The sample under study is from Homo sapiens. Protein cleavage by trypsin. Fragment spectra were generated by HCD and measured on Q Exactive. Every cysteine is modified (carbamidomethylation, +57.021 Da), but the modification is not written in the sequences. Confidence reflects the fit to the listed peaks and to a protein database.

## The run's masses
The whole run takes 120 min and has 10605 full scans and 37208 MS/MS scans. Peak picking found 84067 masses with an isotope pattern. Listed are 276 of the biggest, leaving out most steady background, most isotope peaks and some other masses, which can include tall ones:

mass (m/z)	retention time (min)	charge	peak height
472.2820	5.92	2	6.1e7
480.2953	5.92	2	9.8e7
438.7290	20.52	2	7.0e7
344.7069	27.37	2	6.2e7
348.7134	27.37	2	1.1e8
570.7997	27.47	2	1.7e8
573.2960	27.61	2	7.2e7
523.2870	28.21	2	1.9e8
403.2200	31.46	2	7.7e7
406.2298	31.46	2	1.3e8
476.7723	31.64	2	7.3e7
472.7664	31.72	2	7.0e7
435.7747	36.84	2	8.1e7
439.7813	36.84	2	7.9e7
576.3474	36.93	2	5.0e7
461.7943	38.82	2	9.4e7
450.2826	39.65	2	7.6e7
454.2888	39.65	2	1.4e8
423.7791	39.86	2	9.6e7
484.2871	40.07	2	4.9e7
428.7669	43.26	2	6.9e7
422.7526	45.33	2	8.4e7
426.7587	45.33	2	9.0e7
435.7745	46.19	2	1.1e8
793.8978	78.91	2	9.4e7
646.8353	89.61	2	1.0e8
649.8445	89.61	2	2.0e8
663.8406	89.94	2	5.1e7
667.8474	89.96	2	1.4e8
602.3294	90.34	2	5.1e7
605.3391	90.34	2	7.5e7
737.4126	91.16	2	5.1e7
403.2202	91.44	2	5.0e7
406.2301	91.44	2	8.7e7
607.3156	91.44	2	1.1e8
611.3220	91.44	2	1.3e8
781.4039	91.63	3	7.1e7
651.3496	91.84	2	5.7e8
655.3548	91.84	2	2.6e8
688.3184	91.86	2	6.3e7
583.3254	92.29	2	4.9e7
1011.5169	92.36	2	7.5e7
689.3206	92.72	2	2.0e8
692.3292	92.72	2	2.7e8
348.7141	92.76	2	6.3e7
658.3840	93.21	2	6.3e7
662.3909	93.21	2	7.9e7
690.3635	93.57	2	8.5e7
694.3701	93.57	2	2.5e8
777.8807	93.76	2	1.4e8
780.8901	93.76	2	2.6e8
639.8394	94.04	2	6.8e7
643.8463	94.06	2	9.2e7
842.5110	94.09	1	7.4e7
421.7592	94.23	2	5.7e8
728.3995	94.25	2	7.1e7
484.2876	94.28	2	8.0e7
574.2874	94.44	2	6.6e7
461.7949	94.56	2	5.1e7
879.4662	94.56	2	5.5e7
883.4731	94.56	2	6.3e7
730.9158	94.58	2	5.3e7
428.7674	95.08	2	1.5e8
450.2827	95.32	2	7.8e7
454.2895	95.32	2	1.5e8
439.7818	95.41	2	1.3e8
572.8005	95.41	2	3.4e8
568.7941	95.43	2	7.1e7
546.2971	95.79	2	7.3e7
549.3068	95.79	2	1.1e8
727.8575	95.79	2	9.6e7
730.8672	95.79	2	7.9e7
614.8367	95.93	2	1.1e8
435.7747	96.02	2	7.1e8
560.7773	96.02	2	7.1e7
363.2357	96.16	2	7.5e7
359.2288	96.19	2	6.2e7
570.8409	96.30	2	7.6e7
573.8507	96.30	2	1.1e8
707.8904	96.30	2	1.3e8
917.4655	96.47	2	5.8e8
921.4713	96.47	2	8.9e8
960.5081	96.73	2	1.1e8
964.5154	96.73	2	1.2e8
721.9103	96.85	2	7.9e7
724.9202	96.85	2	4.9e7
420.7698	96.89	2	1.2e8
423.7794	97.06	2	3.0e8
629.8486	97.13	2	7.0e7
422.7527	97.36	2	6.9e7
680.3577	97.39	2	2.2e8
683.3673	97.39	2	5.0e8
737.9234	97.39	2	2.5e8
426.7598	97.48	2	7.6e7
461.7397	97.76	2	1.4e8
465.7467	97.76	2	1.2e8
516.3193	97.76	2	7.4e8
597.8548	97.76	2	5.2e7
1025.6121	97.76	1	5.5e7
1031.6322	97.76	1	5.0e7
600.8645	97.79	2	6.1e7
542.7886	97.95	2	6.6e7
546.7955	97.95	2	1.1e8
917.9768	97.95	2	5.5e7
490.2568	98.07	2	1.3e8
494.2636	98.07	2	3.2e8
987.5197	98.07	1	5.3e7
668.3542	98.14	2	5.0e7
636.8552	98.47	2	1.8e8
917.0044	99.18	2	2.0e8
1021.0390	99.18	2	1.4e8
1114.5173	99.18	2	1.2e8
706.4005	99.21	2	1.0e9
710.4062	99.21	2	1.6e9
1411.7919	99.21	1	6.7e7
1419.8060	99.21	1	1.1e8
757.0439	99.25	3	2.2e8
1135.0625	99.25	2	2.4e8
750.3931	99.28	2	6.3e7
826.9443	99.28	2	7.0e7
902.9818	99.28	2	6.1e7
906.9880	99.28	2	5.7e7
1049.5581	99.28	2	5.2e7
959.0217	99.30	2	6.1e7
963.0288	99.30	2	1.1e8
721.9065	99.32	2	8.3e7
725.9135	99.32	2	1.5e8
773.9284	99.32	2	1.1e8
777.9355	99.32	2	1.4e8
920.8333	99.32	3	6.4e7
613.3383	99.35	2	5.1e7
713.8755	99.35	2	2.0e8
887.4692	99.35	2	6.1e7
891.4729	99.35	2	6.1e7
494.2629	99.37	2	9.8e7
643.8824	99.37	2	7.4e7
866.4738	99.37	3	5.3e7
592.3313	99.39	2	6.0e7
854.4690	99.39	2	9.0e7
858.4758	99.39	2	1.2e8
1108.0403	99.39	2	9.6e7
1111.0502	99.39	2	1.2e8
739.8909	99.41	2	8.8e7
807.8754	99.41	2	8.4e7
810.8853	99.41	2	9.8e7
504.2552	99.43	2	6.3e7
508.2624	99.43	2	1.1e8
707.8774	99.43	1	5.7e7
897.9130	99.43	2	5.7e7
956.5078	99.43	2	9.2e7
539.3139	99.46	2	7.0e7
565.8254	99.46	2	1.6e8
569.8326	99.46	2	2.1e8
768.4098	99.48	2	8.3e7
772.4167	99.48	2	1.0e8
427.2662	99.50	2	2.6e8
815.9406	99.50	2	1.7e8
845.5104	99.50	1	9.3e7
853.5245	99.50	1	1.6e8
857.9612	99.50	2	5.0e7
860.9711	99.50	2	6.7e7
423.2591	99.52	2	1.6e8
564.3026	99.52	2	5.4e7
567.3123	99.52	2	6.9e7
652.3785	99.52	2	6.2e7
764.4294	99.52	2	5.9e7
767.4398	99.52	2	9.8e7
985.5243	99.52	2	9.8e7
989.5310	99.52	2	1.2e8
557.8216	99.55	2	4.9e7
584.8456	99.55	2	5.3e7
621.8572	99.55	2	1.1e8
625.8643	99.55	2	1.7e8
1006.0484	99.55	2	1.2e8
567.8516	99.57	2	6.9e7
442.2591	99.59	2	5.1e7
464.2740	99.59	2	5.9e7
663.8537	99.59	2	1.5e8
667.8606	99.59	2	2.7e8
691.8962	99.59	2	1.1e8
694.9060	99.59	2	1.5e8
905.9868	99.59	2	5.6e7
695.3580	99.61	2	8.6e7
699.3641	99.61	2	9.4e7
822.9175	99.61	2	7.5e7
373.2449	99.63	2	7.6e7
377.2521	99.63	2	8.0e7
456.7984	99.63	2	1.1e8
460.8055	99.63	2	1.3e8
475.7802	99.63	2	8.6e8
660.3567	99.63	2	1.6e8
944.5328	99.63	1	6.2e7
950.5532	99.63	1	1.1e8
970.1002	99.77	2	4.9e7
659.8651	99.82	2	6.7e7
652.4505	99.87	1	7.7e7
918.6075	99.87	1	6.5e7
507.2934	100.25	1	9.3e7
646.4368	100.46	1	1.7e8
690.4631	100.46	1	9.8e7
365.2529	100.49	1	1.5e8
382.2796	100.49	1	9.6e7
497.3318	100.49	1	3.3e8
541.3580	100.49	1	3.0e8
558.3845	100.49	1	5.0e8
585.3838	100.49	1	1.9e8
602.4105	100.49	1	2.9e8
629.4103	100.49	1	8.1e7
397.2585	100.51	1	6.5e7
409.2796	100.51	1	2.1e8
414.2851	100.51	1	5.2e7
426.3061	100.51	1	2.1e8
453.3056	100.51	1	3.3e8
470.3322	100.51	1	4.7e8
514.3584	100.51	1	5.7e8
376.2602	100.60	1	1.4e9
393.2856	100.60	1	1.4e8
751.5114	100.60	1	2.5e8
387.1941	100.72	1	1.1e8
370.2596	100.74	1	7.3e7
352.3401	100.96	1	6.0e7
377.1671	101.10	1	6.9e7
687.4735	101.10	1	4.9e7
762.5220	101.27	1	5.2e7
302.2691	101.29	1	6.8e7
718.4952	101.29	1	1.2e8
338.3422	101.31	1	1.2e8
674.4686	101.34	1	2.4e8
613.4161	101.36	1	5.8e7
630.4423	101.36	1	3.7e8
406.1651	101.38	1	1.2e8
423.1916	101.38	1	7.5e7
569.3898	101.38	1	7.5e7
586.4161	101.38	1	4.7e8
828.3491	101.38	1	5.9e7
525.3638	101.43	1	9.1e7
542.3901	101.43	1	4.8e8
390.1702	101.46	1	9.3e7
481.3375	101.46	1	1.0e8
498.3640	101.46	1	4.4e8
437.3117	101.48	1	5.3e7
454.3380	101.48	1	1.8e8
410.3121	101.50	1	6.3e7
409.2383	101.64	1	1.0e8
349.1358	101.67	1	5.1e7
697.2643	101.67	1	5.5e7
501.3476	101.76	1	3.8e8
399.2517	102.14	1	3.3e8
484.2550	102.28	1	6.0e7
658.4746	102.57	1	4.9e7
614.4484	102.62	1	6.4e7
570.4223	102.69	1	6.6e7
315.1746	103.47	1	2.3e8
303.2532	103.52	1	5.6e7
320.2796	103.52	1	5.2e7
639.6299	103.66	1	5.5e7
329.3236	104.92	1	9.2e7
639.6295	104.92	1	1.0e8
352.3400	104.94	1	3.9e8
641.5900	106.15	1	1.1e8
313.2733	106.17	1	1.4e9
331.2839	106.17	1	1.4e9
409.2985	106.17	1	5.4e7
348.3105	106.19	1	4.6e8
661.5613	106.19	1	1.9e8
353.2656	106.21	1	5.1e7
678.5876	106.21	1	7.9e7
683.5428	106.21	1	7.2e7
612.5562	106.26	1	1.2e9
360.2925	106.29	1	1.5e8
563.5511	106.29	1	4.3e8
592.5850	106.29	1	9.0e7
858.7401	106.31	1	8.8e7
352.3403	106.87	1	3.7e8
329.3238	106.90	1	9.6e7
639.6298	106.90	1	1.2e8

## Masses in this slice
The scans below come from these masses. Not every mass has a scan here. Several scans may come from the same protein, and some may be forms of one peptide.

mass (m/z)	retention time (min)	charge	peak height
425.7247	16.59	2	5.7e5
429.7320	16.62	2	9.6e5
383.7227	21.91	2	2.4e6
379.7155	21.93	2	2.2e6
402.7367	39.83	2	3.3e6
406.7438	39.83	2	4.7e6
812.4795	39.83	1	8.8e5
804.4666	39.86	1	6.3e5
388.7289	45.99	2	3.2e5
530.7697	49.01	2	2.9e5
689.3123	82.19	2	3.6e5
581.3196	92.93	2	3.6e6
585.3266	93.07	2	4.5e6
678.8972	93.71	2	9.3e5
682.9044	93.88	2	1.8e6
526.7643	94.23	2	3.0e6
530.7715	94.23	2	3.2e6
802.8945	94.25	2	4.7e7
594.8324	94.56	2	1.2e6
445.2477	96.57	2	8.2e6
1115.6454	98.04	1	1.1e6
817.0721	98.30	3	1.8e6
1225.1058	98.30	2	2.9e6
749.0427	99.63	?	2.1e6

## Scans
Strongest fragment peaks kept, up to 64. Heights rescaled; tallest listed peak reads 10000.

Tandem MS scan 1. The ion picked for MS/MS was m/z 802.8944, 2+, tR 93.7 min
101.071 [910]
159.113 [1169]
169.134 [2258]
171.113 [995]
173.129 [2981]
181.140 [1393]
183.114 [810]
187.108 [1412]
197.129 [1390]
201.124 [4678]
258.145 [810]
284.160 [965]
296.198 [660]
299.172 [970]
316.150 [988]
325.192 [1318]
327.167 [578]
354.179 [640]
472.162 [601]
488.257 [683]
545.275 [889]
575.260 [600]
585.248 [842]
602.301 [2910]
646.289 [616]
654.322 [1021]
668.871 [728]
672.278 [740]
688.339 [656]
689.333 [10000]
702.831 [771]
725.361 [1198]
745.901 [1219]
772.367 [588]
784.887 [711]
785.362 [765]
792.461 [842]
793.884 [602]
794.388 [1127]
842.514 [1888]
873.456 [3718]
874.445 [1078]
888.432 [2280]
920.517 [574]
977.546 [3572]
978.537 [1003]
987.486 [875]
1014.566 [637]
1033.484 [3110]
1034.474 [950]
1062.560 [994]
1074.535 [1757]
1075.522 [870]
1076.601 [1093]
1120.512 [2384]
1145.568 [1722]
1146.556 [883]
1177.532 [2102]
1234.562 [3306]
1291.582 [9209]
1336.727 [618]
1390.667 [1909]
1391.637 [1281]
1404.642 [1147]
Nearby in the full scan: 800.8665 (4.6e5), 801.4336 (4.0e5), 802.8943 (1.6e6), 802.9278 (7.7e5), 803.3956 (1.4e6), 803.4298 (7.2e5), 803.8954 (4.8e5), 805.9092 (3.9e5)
Interpretation: ISIGGGSCAISGGYGSR(+6)
How sure: high
Could also be: -
Explained peaks: int(IG) at 171.113; a2 at 173.129; y1 at 181.140; b2-H2O at 183.114; b2 at 201.124; int(SIG) at 258.145; b3-H2O at 296.198; y3 at 325.192; y4 at 488.257; y5 at 545.275; y6 at 602.301; y14++ at 646.289; y7 at 689.333; y15++ at 702.831; b9-H2O at 785.362; parent-H2O++ at 793.884; parent-NH3++ at 794.388; y9 at 873.456; y10 at 1033.484; y11 at 1120.512; y12 at 1177.532; y13 at 1234.562; y14 at 1291.582; y15 at 1404.642

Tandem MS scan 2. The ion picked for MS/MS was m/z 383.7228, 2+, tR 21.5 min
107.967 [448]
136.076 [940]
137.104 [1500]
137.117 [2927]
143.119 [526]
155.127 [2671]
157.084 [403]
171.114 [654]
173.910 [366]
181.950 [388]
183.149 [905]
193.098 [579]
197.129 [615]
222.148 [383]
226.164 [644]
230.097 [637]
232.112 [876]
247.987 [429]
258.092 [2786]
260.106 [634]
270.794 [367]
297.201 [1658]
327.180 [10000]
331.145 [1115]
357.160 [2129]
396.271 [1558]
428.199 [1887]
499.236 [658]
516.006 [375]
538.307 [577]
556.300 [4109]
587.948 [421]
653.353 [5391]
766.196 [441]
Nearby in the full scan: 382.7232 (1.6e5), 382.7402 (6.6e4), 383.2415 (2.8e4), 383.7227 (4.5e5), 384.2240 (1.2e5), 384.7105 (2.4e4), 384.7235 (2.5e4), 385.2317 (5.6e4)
Interpretation: LPCVAAK(+8)
How sure: high
Could also be: -
Explained peaks: y1-H2O at 137.117; int(VA-CO) at 143.119; y1 at 155.127; int(VA) at 171.114; a2 at 183.149; y2 at 226.164; int(PC-CO) at 230.097; int(CV-CO) at 232.112; int(PC) at 258.092; int(CV) at 260.106; y3 at 297.201; y6++ at 327.180; int(CVA) at 331.145; int(PCV) at 357.160; y4 at 396.271; int(PCVA) at 428.199; int(PCVAA) at 499.236; y5 at 556.300; y6 at 653.353

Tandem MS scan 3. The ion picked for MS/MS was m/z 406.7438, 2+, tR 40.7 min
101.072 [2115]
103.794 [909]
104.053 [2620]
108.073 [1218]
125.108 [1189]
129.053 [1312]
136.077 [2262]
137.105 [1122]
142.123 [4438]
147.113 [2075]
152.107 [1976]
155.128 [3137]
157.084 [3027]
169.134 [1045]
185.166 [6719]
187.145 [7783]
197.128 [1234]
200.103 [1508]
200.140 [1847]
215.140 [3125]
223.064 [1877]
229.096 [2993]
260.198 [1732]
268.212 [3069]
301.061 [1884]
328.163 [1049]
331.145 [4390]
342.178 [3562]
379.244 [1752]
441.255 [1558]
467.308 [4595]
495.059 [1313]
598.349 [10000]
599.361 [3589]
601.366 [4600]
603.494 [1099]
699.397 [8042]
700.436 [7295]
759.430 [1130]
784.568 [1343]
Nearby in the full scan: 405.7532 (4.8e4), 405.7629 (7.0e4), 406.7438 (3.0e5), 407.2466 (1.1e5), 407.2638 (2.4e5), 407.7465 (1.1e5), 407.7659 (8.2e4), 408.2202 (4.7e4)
Interpretation: LTMAQLK(+8)
How sure: high
Could also be: -
Explained peaks: Imm-Q at 101.072; Imm-M at 104.053; y1 at 155.128; a2 at 187.145; b2-H2O at 197.128; b2 at 215.140; y2 at 268.212; int(MAQ) at 331.145; y3-NH3 at 379.244; y4 at 467.308; y5 at 598.349; y6 at 699.397

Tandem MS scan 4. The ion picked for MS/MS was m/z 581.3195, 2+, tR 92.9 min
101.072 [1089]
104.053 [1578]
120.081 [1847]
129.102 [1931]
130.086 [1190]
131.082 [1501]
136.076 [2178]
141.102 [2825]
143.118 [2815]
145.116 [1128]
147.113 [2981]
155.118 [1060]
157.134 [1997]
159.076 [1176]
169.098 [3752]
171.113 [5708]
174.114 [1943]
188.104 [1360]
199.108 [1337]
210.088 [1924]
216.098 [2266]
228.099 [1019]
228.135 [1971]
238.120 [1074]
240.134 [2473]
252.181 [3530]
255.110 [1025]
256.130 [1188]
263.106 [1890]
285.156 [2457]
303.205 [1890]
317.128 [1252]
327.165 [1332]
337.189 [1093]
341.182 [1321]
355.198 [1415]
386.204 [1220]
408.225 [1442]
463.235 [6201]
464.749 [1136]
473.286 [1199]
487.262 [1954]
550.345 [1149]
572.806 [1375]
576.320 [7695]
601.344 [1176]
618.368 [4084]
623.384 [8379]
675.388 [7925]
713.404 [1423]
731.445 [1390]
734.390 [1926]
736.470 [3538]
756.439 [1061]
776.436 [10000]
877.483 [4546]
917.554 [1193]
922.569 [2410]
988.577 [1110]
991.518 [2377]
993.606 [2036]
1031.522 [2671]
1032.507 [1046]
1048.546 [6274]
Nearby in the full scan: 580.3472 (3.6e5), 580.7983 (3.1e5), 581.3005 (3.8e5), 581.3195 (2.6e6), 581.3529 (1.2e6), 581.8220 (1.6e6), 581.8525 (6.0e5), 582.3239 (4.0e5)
Interpretation: LGNTTVICGVK
How sure: high
Could also be: -
Explained peaks: y1-H2O at 129.102; y1-NH3 at 130.086; a2 at 143.118; y1 at 147.113; b2 at 171.113; int(NT-CO) at 188.104; int(NT) at 216.098; b3 at 285.156; y3 at 303.205; int(CGV) at 317.128; b4 at 386.204; y4 at 463.235; y9-H2O++ at 487.262; parent-NH3++ at 572.806; y5 at 576.320; y6 at 675.388; y7 at 776.436; y8 at 877.483; y9 at 991.518; y10-NH3 at 1031.522; y10 at 1048.546

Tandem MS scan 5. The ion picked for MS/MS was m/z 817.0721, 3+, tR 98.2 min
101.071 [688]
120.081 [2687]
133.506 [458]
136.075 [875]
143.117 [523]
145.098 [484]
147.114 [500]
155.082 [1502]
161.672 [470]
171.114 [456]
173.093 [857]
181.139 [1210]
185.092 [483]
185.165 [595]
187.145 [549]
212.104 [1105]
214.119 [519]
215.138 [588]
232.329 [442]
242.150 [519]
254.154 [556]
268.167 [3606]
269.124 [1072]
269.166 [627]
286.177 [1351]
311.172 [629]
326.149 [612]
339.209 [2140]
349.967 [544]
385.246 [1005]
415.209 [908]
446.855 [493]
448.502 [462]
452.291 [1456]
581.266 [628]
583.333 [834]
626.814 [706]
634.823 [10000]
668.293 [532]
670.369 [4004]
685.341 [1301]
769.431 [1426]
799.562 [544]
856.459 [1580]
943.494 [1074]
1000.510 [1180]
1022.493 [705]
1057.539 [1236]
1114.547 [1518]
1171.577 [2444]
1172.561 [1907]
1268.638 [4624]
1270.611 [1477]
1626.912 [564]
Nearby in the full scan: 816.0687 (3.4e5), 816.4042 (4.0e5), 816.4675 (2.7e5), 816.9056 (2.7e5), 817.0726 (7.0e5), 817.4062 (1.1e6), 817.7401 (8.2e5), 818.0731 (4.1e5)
Interpretation: ATLVESSTSGFTPGGGGSSVSMIASR(+6)
How sure: high
Could also be: -
Explained peaks: Imm-F at 120.081; a2 at 145.098; b2-H2O at 155.082; b2 at 173.093; y1 at 181.139; int(TL-CO) at 187.145; int(PGG) at 212.104; int(TL) at 215.138; y2 at 268.167; int(PGGG) at 269.124; b3 at 286.177; y3 at 339.209; b4 at 385.246; y4 at 452.291; y5 at 583.333; y14++ at 634.823; y6 at 670.369; y15++ at 685.341; y7 at 769.431; y8 at 856.459; y9 at 943.494; y10 at 1000.510; y11 at 1057.539; y12 at 1114.547; y13 at 1171.577; y14 at 1268.638

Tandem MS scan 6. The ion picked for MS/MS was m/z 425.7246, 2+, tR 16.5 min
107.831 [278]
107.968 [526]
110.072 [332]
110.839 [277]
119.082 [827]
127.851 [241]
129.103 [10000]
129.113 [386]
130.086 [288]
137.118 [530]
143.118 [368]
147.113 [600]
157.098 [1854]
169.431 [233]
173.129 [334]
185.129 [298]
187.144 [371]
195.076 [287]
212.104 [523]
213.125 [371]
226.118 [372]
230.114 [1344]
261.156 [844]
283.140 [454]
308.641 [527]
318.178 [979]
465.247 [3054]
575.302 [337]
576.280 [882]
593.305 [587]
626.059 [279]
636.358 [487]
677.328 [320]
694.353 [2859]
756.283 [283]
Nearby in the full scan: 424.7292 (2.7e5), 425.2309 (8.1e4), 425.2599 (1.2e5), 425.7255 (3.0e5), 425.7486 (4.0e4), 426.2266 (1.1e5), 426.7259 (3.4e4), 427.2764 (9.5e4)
Interpretation: GVTQFGNK
How sure: high
Could also be: -
Explained peaks: a2 at 129.103; y1-NH3 at 130.086; y1 at 147.113; b2 at 157.098; int(TQ-H2O) at 212.104; int(TQ) at 230.114; y2 at 261.156; y3 at 318.178; y4 at 465.247; y5-NH3 at 576.280; y5 at 593.305; y6-NH3 at 677.328; y6 at 694.353

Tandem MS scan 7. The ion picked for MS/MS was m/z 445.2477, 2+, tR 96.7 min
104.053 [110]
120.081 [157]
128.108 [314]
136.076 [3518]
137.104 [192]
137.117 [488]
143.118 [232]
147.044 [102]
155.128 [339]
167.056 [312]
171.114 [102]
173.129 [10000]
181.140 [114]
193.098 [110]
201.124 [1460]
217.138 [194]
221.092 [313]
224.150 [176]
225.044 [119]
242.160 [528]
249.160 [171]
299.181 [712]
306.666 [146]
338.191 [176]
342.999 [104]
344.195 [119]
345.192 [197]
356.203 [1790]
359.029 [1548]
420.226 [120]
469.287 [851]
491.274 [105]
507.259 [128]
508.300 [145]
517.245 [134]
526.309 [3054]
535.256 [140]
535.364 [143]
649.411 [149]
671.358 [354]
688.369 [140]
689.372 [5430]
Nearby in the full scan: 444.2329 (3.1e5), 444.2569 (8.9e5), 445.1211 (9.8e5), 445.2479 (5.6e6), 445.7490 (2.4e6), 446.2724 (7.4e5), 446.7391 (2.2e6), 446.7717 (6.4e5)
Interpretation: SLYGLGGSK(+8)
How sure: high
Could also be: -
Explained peaks: Imm-Y at 136.076; y1-H2O at 137.117; int(GL-CO) at 143.118; y1 at 155.128; int(GL) at 171.114; a2 at 173.129; int(YG-CO) at 193.098; b2 at 201.124; int(YG) at 221.092; y2-H2O at 224.150; y2 at 242.160; y3 at 299.181; y4-H2O at 338.191; y7++ at 345.192; y4 at 356.203; y5 at 469.287; y6-H2O at 508.300; y6 at 526.309; y7-H2O at 671.358; y7 at 689.372

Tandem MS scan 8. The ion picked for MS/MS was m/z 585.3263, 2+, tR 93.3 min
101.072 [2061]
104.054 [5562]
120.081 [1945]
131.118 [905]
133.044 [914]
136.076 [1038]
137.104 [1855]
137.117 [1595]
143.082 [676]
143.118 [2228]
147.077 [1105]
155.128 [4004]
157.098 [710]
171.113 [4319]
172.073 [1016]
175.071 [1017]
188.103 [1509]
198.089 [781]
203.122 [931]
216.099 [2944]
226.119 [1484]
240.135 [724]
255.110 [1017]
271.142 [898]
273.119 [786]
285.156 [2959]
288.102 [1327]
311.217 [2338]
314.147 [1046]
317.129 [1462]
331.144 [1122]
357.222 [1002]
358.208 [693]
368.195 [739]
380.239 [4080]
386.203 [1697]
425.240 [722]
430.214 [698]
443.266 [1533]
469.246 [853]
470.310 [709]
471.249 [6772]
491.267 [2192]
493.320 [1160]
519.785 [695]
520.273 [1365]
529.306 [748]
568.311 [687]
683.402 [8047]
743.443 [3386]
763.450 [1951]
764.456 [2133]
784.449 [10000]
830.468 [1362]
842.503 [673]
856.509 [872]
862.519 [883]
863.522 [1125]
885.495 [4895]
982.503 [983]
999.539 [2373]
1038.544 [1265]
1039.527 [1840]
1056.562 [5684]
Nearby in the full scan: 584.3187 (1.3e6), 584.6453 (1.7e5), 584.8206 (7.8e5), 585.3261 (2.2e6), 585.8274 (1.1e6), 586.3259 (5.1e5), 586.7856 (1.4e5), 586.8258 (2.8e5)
Relative to scan 4, this peptide measures about 8.01 Da heavier. Recurring here: scan 4's b2, b3 and b4. Moved by the same mass: scan 4's y1 to 155.128, y3 to 311.217, y4 to 471.249, y6 to 683.402, y7 to 784.449.
Interpretation: LGNTTVICGVK(+8)
How sure: high
Could also be: -
Explained peaks: Imm-C(cam) at 133.044; y1-H2O at 137.117; a2 at 143.118; y1 at 155.128; int(GV) at 157.098; b2 at 171.113; int(GN) at 172.073; int(NT-CO) at 188.103; int(NT-H2O) at 198.089; int(NT) at 216.099; int(GNT-H2O) at 255.110; int(GNT) at 273.119; b3 at 285.156; y3 at 311.217; int(CGV) at 317.129; int(ICG) at 331.144; a4 at 358.208; b4-H2O at 368.195; b4 at 386.203; int(VICG) at 430.214; b5-H2O at 469.246; y4 at 471.249; y9-H2O++ at 491.267; y10-NH3++ at 520.273; b6-H2O at 568.311; y6 at 683.402; y7 at 784.449; y8 at 885.495; y9 at 999.539; y10-H2O at 1038.544; y10-NH3 at 1039.527; y10 at 1056.562

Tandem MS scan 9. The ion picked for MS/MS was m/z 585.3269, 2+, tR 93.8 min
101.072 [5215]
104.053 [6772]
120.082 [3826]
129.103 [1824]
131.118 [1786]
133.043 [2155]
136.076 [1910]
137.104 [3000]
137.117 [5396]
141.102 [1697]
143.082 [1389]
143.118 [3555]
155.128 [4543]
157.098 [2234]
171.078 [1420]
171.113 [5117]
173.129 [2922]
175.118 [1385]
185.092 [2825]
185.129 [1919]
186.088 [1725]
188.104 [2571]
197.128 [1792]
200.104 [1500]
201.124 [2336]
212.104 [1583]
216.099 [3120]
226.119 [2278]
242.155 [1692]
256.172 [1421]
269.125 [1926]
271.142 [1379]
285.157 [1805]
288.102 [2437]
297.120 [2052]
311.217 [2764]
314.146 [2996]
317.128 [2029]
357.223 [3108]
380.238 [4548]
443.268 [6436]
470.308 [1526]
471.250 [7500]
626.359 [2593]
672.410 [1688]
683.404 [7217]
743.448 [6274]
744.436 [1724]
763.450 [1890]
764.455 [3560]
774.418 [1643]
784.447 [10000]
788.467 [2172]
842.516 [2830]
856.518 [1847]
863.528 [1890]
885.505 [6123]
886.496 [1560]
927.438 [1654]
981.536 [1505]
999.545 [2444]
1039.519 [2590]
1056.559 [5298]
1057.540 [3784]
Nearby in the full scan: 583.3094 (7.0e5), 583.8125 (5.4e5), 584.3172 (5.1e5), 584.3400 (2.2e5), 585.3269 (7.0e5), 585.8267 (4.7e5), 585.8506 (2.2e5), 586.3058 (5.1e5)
The same precursor as scan 8. Recurring here: scan 8's y1, y3, y4, y6, y7, y8, y9 and y10.
Interpretation: LGNTTVICGVK(+8)
How sure: high
Could also be: -
Explained peaks: Imm-C(cam) at 133.043; y1-H2O at 137.117; a2 at 143.118; y1 at 155.128; b2 at 171.113; b3 at 285.157; y3 at 311.217; int(CGV) at 317.128; y4 at 471.250; y6 at 683.404; y7 at 784.447; y8 at 885.505; y9-H2O at 981.536; y9 at 999.545; y10 at 1056.559

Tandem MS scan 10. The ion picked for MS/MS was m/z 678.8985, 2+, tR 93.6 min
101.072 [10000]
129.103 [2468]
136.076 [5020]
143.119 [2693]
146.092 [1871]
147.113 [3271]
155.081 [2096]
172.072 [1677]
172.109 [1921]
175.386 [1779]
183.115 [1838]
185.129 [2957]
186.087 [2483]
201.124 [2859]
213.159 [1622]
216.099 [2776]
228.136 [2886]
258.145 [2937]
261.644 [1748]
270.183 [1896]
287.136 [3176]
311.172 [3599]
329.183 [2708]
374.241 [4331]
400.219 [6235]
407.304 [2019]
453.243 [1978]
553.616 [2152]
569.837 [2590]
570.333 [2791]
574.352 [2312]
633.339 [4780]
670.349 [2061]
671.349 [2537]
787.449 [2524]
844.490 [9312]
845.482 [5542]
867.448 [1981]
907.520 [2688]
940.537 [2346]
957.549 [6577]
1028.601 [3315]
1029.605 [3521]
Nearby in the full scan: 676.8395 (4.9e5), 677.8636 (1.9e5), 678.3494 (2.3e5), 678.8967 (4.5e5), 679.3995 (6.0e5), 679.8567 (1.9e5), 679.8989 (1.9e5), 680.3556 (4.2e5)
Interpretation: LSQALGNVTVVQK
How sure: high
Could also be: -
Explained peaks: Imm-Q at 101.072; y1-H2O at 129.103; y1 at 147.113; b2-H2O at 183.115; b2 at 201.124; y2-NH3 at 258.145; int(SQA) at 287.136; b3-H2O at 311.172; b3 at 329.183; y3 at 374.241; b4 at 400.219; y11-H2O++ at 569.837; y11-H2O++ iso1 at 570.333; y5 at 574.352; y8 at 844.490; y10 at 1028.601; y10 iso1 at 1029.605

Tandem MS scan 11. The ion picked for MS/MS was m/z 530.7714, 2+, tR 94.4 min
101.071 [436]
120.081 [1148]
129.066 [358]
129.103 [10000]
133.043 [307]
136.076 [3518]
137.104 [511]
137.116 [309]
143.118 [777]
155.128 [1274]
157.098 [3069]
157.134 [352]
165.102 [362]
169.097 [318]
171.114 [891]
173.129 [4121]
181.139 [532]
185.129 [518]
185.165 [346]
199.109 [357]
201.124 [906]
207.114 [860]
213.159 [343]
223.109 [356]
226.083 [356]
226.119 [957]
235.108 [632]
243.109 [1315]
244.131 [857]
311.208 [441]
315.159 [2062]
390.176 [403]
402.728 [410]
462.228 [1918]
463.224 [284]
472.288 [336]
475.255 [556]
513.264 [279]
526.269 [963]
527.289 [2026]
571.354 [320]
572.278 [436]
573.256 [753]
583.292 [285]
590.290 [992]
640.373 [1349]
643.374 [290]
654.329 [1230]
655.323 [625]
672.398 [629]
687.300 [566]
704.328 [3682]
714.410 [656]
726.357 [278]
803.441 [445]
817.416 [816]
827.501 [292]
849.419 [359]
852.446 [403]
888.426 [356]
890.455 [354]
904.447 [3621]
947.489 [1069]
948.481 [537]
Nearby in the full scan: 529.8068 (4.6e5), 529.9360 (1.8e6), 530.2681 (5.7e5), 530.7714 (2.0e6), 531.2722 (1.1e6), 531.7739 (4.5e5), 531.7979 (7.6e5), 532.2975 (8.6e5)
Interpretation: GVSINQFCK(+8)
How sure: high
Could also be: -
Explained peaks: Imm-Q at 101.071; Imm-F at 120.081; a2 at 129.103; Imm-C(cam) at 133.043; y1-H2O at 137.116; y1 at 155.128; b2 at 157.098; int(SI-CO) at 173.129; int(SI) at 201.124; b3-H2O at 226.119; int(NQ) at 243.109; b3 at 244.131; y2 at 315.159; int(NQF) at 390.176; y3 at 462.228; y4-H2O at 572.278; y4-NH3 at 573.256; y4 at 590.290; y5-NH3 at 687.300; y5 at 704.328; y6 at 817.416; y7 at 904.447

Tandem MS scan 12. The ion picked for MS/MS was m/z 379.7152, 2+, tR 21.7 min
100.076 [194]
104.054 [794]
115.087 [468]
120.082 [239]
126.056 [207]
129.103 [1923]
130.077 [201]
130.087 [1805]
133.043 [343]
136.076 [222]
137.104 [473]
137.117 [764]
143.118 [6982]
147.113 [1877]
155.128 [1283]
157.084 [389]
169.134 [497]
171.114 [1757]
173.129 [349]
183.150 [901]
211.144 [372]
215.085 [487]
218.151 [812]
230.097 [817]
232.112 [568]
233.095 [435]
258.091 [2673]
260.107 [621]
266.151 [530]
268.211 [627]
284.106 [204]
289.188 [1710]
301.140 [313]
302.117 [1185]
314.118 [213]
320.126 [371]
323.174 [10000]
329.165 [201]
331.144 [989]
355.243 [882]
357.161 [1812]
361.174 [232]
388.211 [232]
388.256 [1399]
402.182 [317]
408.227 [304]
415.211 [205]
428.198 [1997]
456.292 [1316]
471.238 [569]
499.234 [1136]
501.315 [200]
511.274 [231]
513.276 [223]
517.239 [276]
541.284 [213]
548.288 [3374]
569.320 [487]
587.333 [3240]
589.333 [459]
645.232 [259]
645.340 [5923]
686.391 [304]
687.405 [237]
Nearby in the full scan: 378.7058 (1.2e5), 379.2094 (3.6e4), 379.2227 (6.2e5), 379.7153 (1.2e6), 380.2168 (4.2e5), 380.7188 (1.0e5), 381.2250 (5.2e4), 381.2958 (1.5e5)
Compared with scan 2, this peptide measures about 8.02 Da lighter. Moved by the same mass: scan 2's y1 to 147.113, y2 to 218.151, y3 to 289.188, y4 to 388.256, y5 to 548.288.
Interpretation: LPCVAAK
How sure: high
Could also be: -
Explained peaks: y1-H2O at 129.103; y1-NH3 at 130.087; Imm-C(cam) at 133.043; int(VA-CO) at 143.118; y1 at 147.113; int(VA) at 171.114; a2 at 183.150; b2 at 211.144; y2 at 218.151; int(PC-CO) at 230.097; int(CV-CO) at 232.112; int(PC) at 258.091; int(CV) at 260.107; y3 at 289.188; y6++ at 323.174; int(CVA) at 331.144; int(PCV) at 357.161; y4 at 388.256; int(CVAA) at 402.182; int(PCVA) at 428.198; int(PCVAA) at 499.234; b5 at 541.284; y5 at 548.288; y6 at 645.340

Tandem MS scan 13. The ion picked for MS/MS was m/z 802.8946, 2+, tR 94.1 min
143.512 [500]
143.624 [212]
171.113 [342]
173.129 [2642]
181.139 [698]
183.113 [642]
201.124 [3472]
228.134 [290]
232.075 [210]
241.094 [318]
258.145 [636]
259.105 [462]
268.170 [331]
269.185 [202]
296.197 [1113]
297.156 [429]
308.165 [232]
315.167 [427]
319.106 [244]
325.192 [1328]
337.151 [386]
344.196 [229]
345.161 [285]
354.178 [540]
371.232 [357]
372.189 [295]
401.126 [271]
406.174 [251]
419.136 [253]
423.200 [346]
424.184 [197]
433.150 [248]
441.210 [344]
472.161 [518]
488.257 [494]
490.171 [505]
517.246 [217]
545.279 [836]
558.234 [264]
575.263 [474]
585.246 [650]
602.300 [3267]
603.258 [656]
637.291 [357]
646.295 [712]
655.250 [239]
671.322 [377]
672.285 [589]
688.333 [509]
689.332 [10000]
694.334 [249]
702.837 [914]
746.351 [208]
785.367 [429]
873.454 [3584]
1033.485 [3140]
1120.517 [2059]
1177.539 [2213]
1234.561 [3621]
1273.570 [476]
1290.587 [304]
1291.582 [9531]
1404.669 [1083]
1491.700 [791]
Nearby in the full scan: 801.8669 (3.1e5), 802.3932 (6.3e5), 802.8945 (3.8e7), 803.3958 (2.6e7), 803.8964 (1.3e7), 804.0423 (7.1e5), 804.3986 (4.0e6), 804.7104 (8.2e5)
Same precursor as scan 1 and at about the same time. Recurring here: scan 1's y10, y11, y12, y13, y14, y14++, y15 and y15++.
Interpretation: ISIGGGSCAISGGYGSR(+6)
How sure: high
Could also be: -
Explained peaks: int(IG) at 171.113; a2 at 173.129; y1 at 181.139; b2-H2O at 183.113; b2 at 201.124; int(IGG) at 228.134; int(CA) at 232.075; int(SIG) at 258.145; int(GGGS) at 259.105; y2 at 268.170; b3-H2O at 296.197; y3-NH3 at 308.165; int(SIGG) at 315.167; int(SCA) at 319.106; y3 at 325.192; int(CAI) at 345.161; b4 at 371.232; y4 at 488.257; y10++ at 517.246; y5 at 545.279; y6 at 602.300; y14-H2O++ at 637.291; y14++ at 646.295; y7-H2O at 671.322; y7 at 689.332; y15++ at 702.837; y16++ at 746.351; b9-H2O at 785.367; y9 at 873.454; y10 at 1033.485; y11 at 1120.517; y12 at 1177.539; y13 at 1234.561; y14-H2O at 1273.570; y14 at 1291.582; y15 at 1404.669; y16 at 1491.700

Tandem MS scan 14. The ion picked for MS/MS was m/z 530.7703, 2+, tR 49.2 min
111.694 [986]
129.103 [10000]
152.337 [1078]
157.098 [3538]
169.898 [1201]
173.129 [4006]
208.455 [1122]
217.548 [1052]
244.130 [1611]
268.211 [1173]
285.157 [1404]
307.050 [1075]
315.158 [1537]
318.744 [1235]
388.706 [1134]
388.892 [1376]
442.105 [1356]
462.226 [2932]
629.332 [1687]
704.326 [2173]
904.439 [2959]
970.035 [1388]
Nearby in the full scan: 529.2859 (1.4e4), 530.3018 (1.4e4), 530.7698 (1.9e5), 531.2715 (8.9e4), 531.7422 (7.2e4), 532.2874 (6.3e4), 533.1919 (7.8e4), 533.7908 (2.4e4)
The same precursor as scan 11, but 45 min earlier. The peaks in common include scan 11's b2, b3, y2, y3, y5 and y7.
Interpretation: GVSINQFCK(+8)
How sure: high
Could also be: -
Explained peaks: a2 at 129.103; b2 at 157.098; b3 at 244.130; y2 at 315.158; y3 at 462.226; y5 at 704.326; y7 at 904.439

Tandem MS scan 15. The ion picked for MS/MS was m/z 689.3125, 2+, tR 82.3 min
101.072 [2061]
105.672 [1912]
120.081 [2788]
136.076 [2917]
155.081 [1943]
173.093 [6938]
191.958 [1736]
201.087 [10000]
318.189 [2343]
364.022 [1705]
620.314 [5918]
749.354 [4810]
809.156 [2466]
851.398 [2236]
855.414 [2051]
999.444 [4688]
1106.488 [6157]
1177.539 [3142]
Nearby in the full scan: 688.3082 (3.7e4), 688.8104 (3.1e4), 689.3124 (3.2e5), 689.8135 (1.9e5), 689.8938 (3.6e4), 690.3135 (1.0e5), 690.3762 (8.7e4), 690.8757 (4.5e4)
Interpretation: AEAGGGWEGSASYK(+8)
How sure: fairly high
Could also be: -
Explained peaks: Imm-Y at 136.076; a2 at 173.093; b2 at 201.087; y2 at 318.189; y6 at 620.314; y7 at 749.354; y11 at 1106.488; y12 at 1177.539

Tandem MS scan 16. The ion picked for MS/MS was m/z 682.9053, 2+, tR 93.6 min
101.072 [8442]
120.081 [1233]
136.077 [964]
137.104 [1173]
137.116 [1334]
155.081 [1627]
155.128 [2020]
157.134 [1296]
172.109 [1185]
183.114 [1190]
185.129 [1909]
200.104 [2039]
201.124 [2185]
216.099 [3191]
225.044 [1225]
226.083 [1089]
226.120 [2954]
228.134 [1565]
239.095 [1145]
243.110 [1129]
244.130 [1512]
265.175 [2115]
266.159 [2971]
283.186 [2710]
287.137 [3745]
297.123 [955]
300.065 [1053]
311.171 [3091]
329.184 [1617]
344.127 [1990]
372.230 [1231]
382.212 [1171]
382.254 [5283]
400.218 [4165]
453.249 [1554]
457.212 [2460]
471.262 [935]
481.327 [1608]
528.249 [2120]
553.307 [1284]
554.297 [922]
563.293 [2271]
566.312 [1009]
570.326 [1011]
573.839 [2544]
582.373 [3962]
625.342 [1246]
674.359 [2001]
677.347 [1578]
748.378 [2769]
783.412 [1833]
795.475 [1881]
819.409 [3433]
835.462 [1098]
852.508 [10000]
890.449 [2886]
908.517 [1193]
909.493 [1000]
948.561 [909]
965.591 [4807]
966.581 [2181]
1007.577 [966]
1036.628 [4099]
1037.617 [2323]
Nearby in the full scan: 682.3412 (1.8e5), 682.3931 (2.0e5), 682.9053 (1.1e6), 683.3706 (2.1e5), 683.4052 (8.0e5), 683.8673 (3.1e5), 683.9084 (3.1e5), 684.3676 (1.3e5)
Against scan 10, the neutral mass is about 8.01 Da heavier. The peaks in common include that scan's b2, b3 and b4. Shifted by that mass: scan 10's y1 to 155.128, y3 to 382.254, y5 to 582.373, y8 to 852.508, y10 to 1036.628.
Interpretation: LSQALGNVTVVQK(+8)
How sure: high
Could also be: -
Explained peaks: Imm-Q at 101.072; y1-H2O at 137.116; y1 at 155.128; int(AL-CO) at 157.134; int(QA-CO) at 172.109; b2-H2O at 183.114; int(AL) at 185.129; int(QA) at 200.104; b2 at 201.124; int(SQ) at 216.099; int(VQ) at 228.134; y2-H2O at 265.175; y2-NH3 at 266.159; y2 at 283.186; int(SQA) at 287.137; b3-H2O at 311.171; b3 at 329.184; b4-H2O at 382.212; y3 at 382.254; b4 at 400.218; y4 at 481.327; b6 at 570.326; y11-H2O++ at 573.839; y5 at 582.373; y7 at 795.475; y8 at 852.508; y9-NH3 at 948.561; y9 at 965.591; y10 at 1036.628

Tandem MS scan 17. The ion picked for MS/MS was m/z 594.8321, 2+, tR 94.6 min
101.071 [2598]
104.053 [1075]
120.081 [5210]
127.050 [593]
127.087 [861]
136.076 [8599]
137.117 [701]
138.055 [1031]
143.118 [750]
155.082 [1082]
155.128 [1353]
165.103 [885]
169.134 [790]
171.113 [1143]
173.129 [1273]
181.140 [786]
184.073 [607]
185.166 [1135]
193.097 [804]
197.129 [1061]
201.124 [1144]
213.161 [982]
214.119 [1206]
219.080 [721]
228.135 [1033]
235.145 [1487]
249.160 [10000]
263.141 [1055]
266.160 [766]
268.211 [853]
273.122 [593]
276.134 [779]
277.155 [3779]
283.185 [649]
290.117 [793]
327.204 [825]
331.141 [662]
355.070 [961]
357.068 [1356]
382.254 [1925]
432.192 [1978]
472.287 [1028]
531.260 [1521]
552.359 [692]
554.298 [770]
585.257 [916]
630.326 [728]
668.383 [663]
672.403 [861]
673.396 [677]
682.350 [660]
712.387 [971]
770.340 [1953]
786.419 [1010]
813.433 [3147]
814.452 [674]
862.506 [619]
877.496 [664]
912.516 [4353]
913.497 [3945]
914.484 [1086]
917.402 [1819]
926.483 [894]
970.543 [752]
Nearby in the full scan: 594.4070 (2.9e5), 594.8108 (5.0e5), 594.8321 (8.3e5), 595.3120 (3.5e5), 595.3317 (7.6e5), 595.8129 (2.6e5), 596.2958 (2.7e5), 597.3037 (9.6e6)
Interpretation: YIVTCAVVQK(+8)
How sure: high
Could also be: -
Explained peaks: Imm-Q at 101.071; Imm-Y at 136.076; y1-H2O at 137.117; y1 at 155.128; a2 at 249.160; y2-NH3 at 266.160; b2 at 277.155; y2 at 283.185; int(VVQ) at 327.204; int(CAV) at 331.141; y3 at 382.254; int(VTCA) at 432.192; y5 at 552.359; y6 at 712.387; y7 at 813.433; y8 at 912.516

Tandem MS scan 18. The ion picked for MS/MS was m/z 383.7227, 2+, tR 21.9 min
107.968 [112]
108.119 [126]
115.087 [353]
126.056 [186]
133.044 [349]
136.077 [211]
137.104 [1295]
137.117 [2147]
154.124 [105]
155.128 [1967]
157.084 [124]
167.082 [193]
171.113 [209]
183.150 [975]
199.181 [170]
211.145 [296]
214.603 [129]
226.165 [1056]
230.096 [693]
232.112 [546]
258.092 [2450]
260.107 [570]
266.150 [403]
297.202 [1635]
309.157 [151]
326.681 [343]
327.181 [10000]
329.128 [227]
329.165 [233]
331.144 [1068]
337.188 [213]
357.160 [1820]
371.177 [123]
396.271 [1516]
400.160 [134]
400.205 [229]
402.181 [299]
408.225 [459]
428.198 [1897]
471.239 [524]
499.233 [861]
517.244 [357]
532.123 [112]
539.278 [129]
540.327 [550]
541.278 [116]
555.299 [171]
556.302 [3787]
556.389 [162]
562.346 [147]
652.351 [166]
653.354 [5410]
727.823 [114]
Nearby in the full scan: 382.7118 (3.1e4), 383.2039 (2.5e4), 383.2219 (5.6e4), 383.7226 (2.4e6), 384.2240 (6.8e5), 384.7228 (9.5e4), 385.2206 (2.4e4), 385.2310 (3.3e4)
The same precursor as scan 2 and at about the same time. Recurring here: that scan's y1, y2, y3, y4, y5, y6 and y6++.
Interpretation: LPCVAAK(+8)
How sure: high
Could also be: -
Explained peaks: Imm-C(cam) at 133.044; y1-H2O at 137.117; y1 at 155.128; int(VA) at 171.113; a2 at 183.150; b2 at 211.145; y2 at 226.165; int(PC-CO) at 230.096; int(CV-CO) at 232.112; int(PC) at 258.092; int(CV) at 260.107; y3 at 297.202; y6++ at 327.181; int(CVA) at 331.144; int(PCV) at 357.160; b3 at 371.177; y4 at 396.271; int(CVAA) at 402.181; int(PCVA) at 428.198; int(PCVAA) at 499.233; y5-NH3 at 539.278; b5 at 541.278; y5 at 556.302; y6 at 653.354

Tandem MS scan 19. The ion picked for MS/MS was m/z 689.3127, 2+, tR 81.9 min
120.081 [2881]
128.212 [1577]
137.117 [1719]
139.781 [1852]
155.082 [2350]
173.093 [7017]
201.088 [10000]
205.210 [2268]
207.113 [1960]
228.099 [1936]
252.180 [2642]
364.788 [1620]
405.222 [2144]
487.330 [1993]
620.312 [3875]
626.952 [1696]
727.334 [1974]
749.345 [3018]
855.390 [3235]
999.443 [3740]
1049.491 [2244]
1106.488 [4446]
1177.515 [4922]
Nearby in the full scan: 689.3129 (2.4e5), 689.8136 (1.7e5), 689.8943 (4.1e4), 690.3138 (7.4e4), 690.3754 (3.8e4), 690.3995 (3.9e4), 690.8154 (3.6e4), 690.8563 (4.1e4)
The same precursor as scan 15 and at about the same time. Recurring here: that scan's b2, y6, y7, y11 and y12.
Interpretation: AEAGGGWEGSASYK(+8)
How sure: fairly high
Could also be: -
Explained peaks: y1-H2O at 137.117; a2 at 173.093; b2 at 201.088; y3 at 405.222; y6 at 620.312; y7 at 749.345; y10 at 1049.491; y11 at 1106.488; y12 at 1177.515

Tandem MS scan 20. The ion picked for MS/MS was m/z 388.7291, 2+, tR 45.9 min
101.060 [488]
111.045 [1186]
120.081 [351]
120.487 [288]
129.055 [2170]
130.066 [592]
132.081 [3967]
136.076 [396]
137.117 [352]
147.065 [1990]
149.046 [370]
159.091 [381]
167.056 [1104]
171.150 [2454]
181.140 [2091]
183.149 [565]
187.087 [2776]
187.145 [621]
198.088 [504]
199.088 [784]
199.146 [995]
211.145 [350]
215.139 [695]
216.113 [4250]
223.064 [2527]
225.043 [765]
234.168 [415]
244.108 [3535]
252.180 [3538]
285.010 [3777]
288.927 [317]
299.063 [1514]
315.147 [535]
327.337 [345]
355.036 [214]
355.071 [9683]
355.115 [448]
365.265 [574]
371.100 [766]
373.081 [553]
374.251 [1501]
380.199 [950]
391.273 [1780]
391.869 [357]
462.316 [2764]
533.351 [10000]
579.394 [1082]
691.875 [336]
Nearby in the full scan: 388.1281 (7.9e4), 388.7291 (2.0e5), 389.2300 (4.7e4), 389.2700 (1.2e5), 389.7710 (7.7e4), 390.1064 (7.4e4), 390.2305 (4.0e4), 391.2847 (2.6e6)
Interpretation: GWAAPIR(+6)
How sure: fairly high
Could also be: -
Explained peaks: Imm-W at 159.091; y1 at 181.140; a2 at 216.113; b2 at 244.108; b3 at 315.147; y3-NH3 at 374.251; y3 at 391.273; y4 at 462.316; y5 at 533.351

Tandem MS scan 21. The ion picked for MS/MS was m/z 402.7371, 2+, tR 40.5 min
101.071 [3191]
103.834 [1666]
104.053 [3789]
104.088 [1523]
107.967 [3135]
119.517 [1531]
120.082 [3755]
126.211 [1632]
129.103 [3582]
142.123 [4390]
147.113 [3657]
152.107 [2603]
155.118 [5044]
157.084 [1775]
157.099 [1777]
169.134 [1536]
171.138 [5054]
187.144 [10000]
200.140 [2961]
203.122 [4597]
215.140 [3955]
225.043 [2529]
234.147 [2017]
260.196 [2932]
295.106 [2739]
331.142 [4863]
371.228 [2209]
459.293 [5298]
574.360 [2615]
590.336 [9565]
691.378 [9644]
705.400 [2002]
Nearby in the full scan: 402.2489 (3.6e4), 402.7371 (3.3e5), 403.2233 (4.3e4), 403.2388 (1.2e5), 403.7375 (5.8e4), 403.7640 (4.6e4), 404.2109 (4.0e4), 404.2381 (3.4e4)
Against scan 3, this peptide measures about 8.01 Da lighter. Shared peaks include that scan's b2. Moved by the same mass: that scan's y1 to 147.113, y2 to 260.196, y4 to 459.293, y5 to 590.336, y6 to 691.378.
Interpretation: LTMAQLK
How sure: high
Could also be: -
Explained peaks: Imm-Q at 101.071; Imm-M at 104.053; y1-H2O at 129.103; y1 at 147.113; a2 at 187.144; b2 at 215.140; y2 at 260.196; int(MAQ) at 331.142; y3-NH3 at 371.228; y4 at 459.293; y5 at 590.336; y6 at 691.378

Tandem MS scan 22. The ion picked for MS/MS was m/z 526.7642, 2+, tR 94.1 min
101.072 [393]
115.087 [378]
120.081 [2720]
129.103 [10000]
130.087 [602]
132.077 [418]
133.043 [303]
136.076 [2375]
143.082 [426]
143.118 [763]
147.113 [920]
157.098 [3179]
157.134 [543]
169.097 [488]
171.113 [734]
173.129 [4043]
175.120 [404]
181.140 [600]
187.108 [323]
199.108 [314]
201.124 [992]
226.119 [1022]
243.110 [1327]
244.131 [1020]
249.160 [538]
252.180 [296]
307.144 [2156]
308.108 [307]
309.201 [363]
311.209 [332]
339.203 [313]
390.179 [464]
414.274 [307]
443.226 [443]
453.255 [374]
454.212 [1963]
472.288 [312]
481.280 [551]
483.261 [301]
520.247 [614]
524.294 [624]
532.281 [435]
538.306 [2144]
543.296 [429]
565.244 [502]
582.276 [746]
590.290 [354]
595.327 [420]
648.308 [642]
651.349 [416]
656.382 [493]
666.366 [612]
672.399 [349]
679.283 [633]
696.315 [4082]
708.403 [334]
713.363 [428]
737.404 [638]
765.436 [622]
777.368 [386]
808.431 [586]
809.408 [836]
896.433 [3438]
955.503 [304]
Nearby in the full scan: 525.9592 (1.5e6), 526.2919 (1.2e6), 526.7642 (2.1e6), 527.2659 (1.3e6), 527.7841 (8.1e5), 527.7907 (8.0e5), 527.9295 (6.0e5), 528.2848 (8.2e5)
Compared with scan 14, this peptide measures about 8.01 Da lighter. Recurring here: that scan's b2 and b3. Moved by the same mass: that scan's y2 to 307.144, y3 to 454.212, y5 to 696.315, y7 to 896.433.
Interpretation: GVSINQFCK
How sure: high
Could also be: -
Explained peaks: Imm-Q at 101.072; Imm-F at 120.081; a2 at 129.103; y1-NH3 at 130.087; Imm-C(cam) at 133.043; y1 at 147.113; b2 at 157.098; int(VS-H2O) at 169.097; int(SI-CO) at 173.129; int(VS) at 187.108; int(SI) at 201.124; b3-H2O at 226.119; int(NQ) at 243.110; b3 at 244.131; y2 at 307.144; int(FC) at 308.108; b4-H2O at 339.203; int(NQF) at 390.179; int(SINQ) at 443.226; b5-H2O at 453.255; y3 at 454.212; y4-NH3 at 565.244; y4 at 582.276; y5-NH3 at 679.283; y5 at 696.315; y6 at 809.408; y7 at 896.433

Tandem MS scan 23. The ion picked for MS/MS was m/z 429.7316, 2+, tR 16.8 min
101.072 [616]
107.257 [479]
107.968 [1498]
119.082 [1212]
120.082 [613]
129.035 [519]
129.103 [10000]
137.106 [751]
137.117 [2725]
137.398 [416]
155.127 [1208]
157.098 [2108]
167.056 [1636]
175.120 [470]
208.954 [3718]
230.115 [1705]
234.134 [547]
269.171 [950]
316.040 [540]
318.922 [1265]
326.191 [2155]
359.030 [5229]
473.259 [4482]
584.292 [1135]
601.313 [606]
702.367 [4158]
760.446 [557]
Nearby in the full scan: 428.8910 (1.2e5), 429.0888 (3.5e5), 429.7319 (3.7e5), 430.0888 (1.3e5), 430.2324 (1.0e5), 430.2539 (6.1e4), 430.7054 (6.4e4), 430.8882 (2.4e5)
Compared with scan 6, this peptide measures about 8.01 Da heavier. Shared peaks include scan 6's b2. Moved by the same mass: scan 6's y1 to 155.127, y2 to 269.171, y3 to 326.191, y4 to 473.259, y5 to 601.313.
Interpretation: GVTQFGNK(+8)
How sure: high
Could also be: -
Explained peaks: Imm-Q at 101.072; Imm-F at 120.082; a2 at 129.103; y1-H2O at 137.117; y1 at 155.127; b2 at 157.098; int(TQ) at 230.115; y2 at 269.171; y3 at 326.191; y4 at 473.259; y5-NH3 at 584.292; y5 at 601.313; y6 at 702.367

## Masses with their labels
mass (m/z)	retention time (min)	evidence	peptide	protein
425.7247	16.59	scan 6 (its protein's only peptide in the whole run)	GVTQFGNK	NUDT21 (rests on one peptide)
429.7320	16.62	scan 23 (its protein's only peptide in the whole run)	GVTQFGNK(+8)	NUDT21 (rests on one peptide)
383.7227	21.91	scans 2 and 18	LPCVAAK(+8)	CS
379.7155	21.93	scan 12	LPCVAAK	CS
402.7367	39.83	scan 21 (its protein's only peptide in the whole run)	LTMAQLK	SRP72 (rests on one peptide)
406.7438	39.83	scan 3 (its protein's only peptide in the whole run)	LTMAQLK(+8)	SRP72 (rests on one peptide)
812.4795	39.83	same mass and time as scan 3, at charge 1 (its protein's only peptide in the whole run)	LTMAQLK(+8)	SRP72 (rests on one peptide)
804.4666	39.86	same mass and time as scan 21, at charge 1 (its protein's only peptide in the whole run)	LTMAQLK	SRP72 (rests on one peptide)
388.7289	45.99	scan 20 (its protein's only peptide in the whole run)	GWAAPIR(+6)	HDHD5 (rests on one peptide)
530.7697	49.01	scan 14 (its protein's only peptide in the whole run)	GVSINQFCK(+8)	MRPL11 (rests on one peptide)
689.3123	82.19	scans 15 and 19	AEAGGGWEGSASYK(+8)	WBP2
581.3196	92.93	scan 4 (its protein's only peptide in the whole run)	LGNTTVICGVK	EXOSC8 (rests on one peptide)
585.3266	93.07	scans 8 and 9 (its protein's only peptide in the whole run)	LGNTTVICGVK(+8)	EXOSC8 (rests on one peptide)
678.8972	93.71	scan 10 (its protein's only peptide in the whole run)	LSQALGNVTVVQK	NAXD (rests on one peptide)
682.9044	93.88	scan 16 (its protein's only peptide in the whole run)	LSQALGNVTVVQK(+8)	NAXD (rests on one peptide)
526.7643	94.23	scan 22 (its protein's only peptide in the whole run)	GVSINQFCK	MRPL11 (rests on one peptide)
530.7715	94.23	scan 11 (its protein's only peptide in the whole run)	GVSINQFCK(+8)	MRPL11 (rests on one peptide)
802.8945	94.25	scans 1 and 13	ISIGGGSCAISGGYGSR(+6)	KRT6A (or a close relative), a contaminant
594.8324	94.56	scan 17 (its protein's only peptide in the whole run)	YIVTCAVVQK(+8)	DYNLT3 (rests on one peptide)
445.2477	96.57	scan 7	SLYGLGGSK(+8)	KRT6A (or a close relative), a contaminant
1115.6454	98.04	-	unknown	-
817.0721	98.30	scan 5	ATLVESSTSGFTPGGGGSSVSMIASR(+6)	NASP
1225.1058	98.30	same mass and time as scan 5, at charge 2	ATLVESSTSGFTPGGGGSSVSMIASR(+6)	NASP
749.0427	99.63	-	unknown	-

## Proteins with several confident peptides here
- Scans 1, 7 and 13: 2 peptides of Keratin, type II cytoskeletal 6A (KRT6A, P02538), a common contaminant. These scans cover residues 60-68 and 70-86 of its 564 residues. Each could also come from a close relative.